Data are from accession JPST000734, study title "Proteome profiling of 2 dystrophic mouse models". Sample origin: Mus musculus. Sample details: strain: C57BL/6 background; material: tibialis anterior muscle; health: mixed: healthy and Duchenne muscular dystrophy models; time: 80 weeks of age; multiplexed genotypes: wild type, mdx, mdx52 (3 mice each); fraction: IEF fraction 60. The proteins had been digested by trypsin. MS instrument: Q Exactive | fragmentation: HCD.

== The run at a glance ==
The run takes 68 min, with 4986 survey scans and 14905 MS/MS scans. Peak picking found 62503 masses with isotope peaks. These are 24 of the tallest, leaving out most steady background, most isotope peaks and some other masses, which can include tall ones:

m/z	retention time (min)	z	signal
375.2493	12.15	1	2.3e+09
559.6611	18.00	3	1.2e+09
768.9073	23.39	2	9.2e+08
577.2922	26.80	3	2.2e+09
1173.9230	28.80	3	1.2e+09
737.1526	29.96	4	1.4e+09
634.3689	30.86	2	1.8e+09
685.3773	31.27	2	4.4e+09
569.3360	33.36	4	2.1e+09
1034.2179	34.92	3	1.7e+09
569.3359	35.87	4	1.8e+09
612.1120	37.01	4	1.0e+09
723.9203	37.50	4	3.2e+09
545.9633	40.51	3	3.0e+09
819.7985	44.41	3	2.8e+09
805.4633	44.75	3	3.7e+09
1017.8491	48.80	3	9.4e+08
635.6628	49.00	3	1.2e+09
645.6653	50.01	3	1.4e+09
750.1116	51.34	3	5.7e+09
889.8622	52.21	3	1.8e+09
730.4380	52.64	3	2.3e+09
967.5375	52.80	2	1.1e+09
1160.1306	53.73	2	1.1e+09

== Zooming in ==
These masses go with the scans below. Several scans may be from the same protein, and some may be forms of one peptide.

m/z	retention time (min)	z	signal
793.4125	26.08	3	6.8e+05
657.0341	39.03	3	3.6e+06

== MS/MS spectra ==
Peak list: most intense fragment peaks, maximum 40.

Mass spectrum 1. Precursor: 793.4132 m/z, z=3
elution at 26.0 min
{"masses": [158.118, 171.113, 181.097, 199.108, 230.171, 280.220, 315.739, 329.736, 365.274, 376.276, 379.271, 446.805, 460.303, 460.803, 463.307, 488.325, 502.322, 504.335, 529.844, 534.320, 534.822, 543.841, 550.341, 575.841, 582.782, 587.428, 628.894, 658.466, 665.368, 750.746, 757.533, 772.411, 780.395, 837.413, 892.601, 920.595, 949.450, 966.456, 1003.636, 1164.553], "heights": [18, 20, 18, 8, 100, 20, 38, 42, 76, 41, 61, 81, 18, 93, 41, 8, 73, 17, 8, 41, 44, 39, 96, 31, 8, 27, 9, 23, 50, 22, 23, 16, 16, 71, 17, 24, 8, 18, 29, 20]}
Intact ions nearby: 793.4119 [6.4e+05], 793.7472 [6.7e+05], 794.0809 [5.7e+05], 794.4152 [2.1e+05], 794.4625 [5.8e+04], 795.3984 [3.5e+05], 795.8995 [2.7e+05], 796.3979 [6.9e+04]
Identified fragments: int AV (171.113) | int PT-H2O (181.097) | int PT (199.108) | whole tag (230.171) | b2²⁺ (329.736) | y1 (376.276) | b3²⁺ (379.271) | b4²⁺ (460.803) | y2 (463.307) | b5²⁺ (534.320) | b5²⁺ iso1 (534.822) | y3 (550.341) | y9²⁺ (582.782) | b1 (587.428) | b2 (658.466) | y4 (665.368) | b3 (757.533) | y5 (780.395) | y6 (837.413) | a4 (892.601) | b4 (920.595) | b13-H2O²⁺ (949.450) | y7 (966.456) | b5-CH4SO (1003.636) | y9 (1164.553)
Call: [TMT6plex]-K[TMT6plex]AVYM[Oxidation]M[Oxidation]PTEGDDSSK[TMT6plex]
P(correct): 99%
From: Ubiquitin carboxyl-terminal hydrolase 7 (Usp7, Q6A4J8)

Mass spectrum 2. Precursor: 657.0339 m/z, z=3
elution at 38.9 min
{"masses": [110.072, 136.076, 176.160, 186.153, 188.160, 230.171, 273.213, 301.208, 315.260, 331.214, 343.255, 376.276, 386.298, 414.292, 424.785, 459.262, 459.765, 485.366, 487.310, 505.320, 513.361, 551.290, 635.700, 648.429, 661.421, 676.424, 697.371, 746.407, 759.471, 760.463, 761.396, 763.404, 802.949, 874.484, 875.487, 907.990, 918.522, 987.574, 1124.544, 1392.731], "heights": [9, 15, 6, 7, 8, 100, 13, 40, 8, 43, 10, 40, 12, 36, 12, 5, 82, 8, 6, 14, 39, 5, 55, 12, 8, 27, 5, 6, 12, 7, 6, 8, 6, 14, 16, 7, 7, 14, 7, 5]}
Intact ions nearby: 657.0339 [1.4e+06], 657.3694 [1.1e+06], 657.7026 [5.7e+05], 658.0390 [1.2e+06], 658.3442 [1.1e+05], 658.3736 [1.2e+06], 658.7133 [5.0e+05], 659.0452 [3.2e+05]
Identified fragments: immonium Y (136.076) | whole tag (230.171) | a1 (273.213) | b1 (301.208) | y3²⁺ (331.214) | y1 (376.276) | a2 (386.298) | b2 (414.292) | y6²⁺ (459.765) | a3 (485.366) | y2-H2O (487.310) | y2 (505.320) | b3 (513.361) | precursor-CH4SO³⁺ (635.700) | a4 (648.429) | y3 (661.421) | b4 (676.424) | y6 (918.522) | b7-CH4SO (987.574) | y10-CH4SO (1392.731)
Call: [TMT6plex]-AIVYM[Oxidation]IDAADREK[TMT6plex]
P(correct): 99%
From: ADP-ribosylation factor-like protein 8B (Arl8b, Q9CQW2)

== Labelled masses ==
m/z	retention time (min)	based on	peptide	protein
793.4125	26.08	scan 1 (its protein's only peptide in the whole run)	[TMT6plex]-K[TMT6plex]AVYM[Oxidation]M[Oxidation]PTEGDDSSK[TMT6plex]	Usp7 (rests on one peptide)
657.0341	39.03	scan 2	[TMT6plex]-AIVYM[Oxidation]IDAADREK[TMT6plex]	Arl8b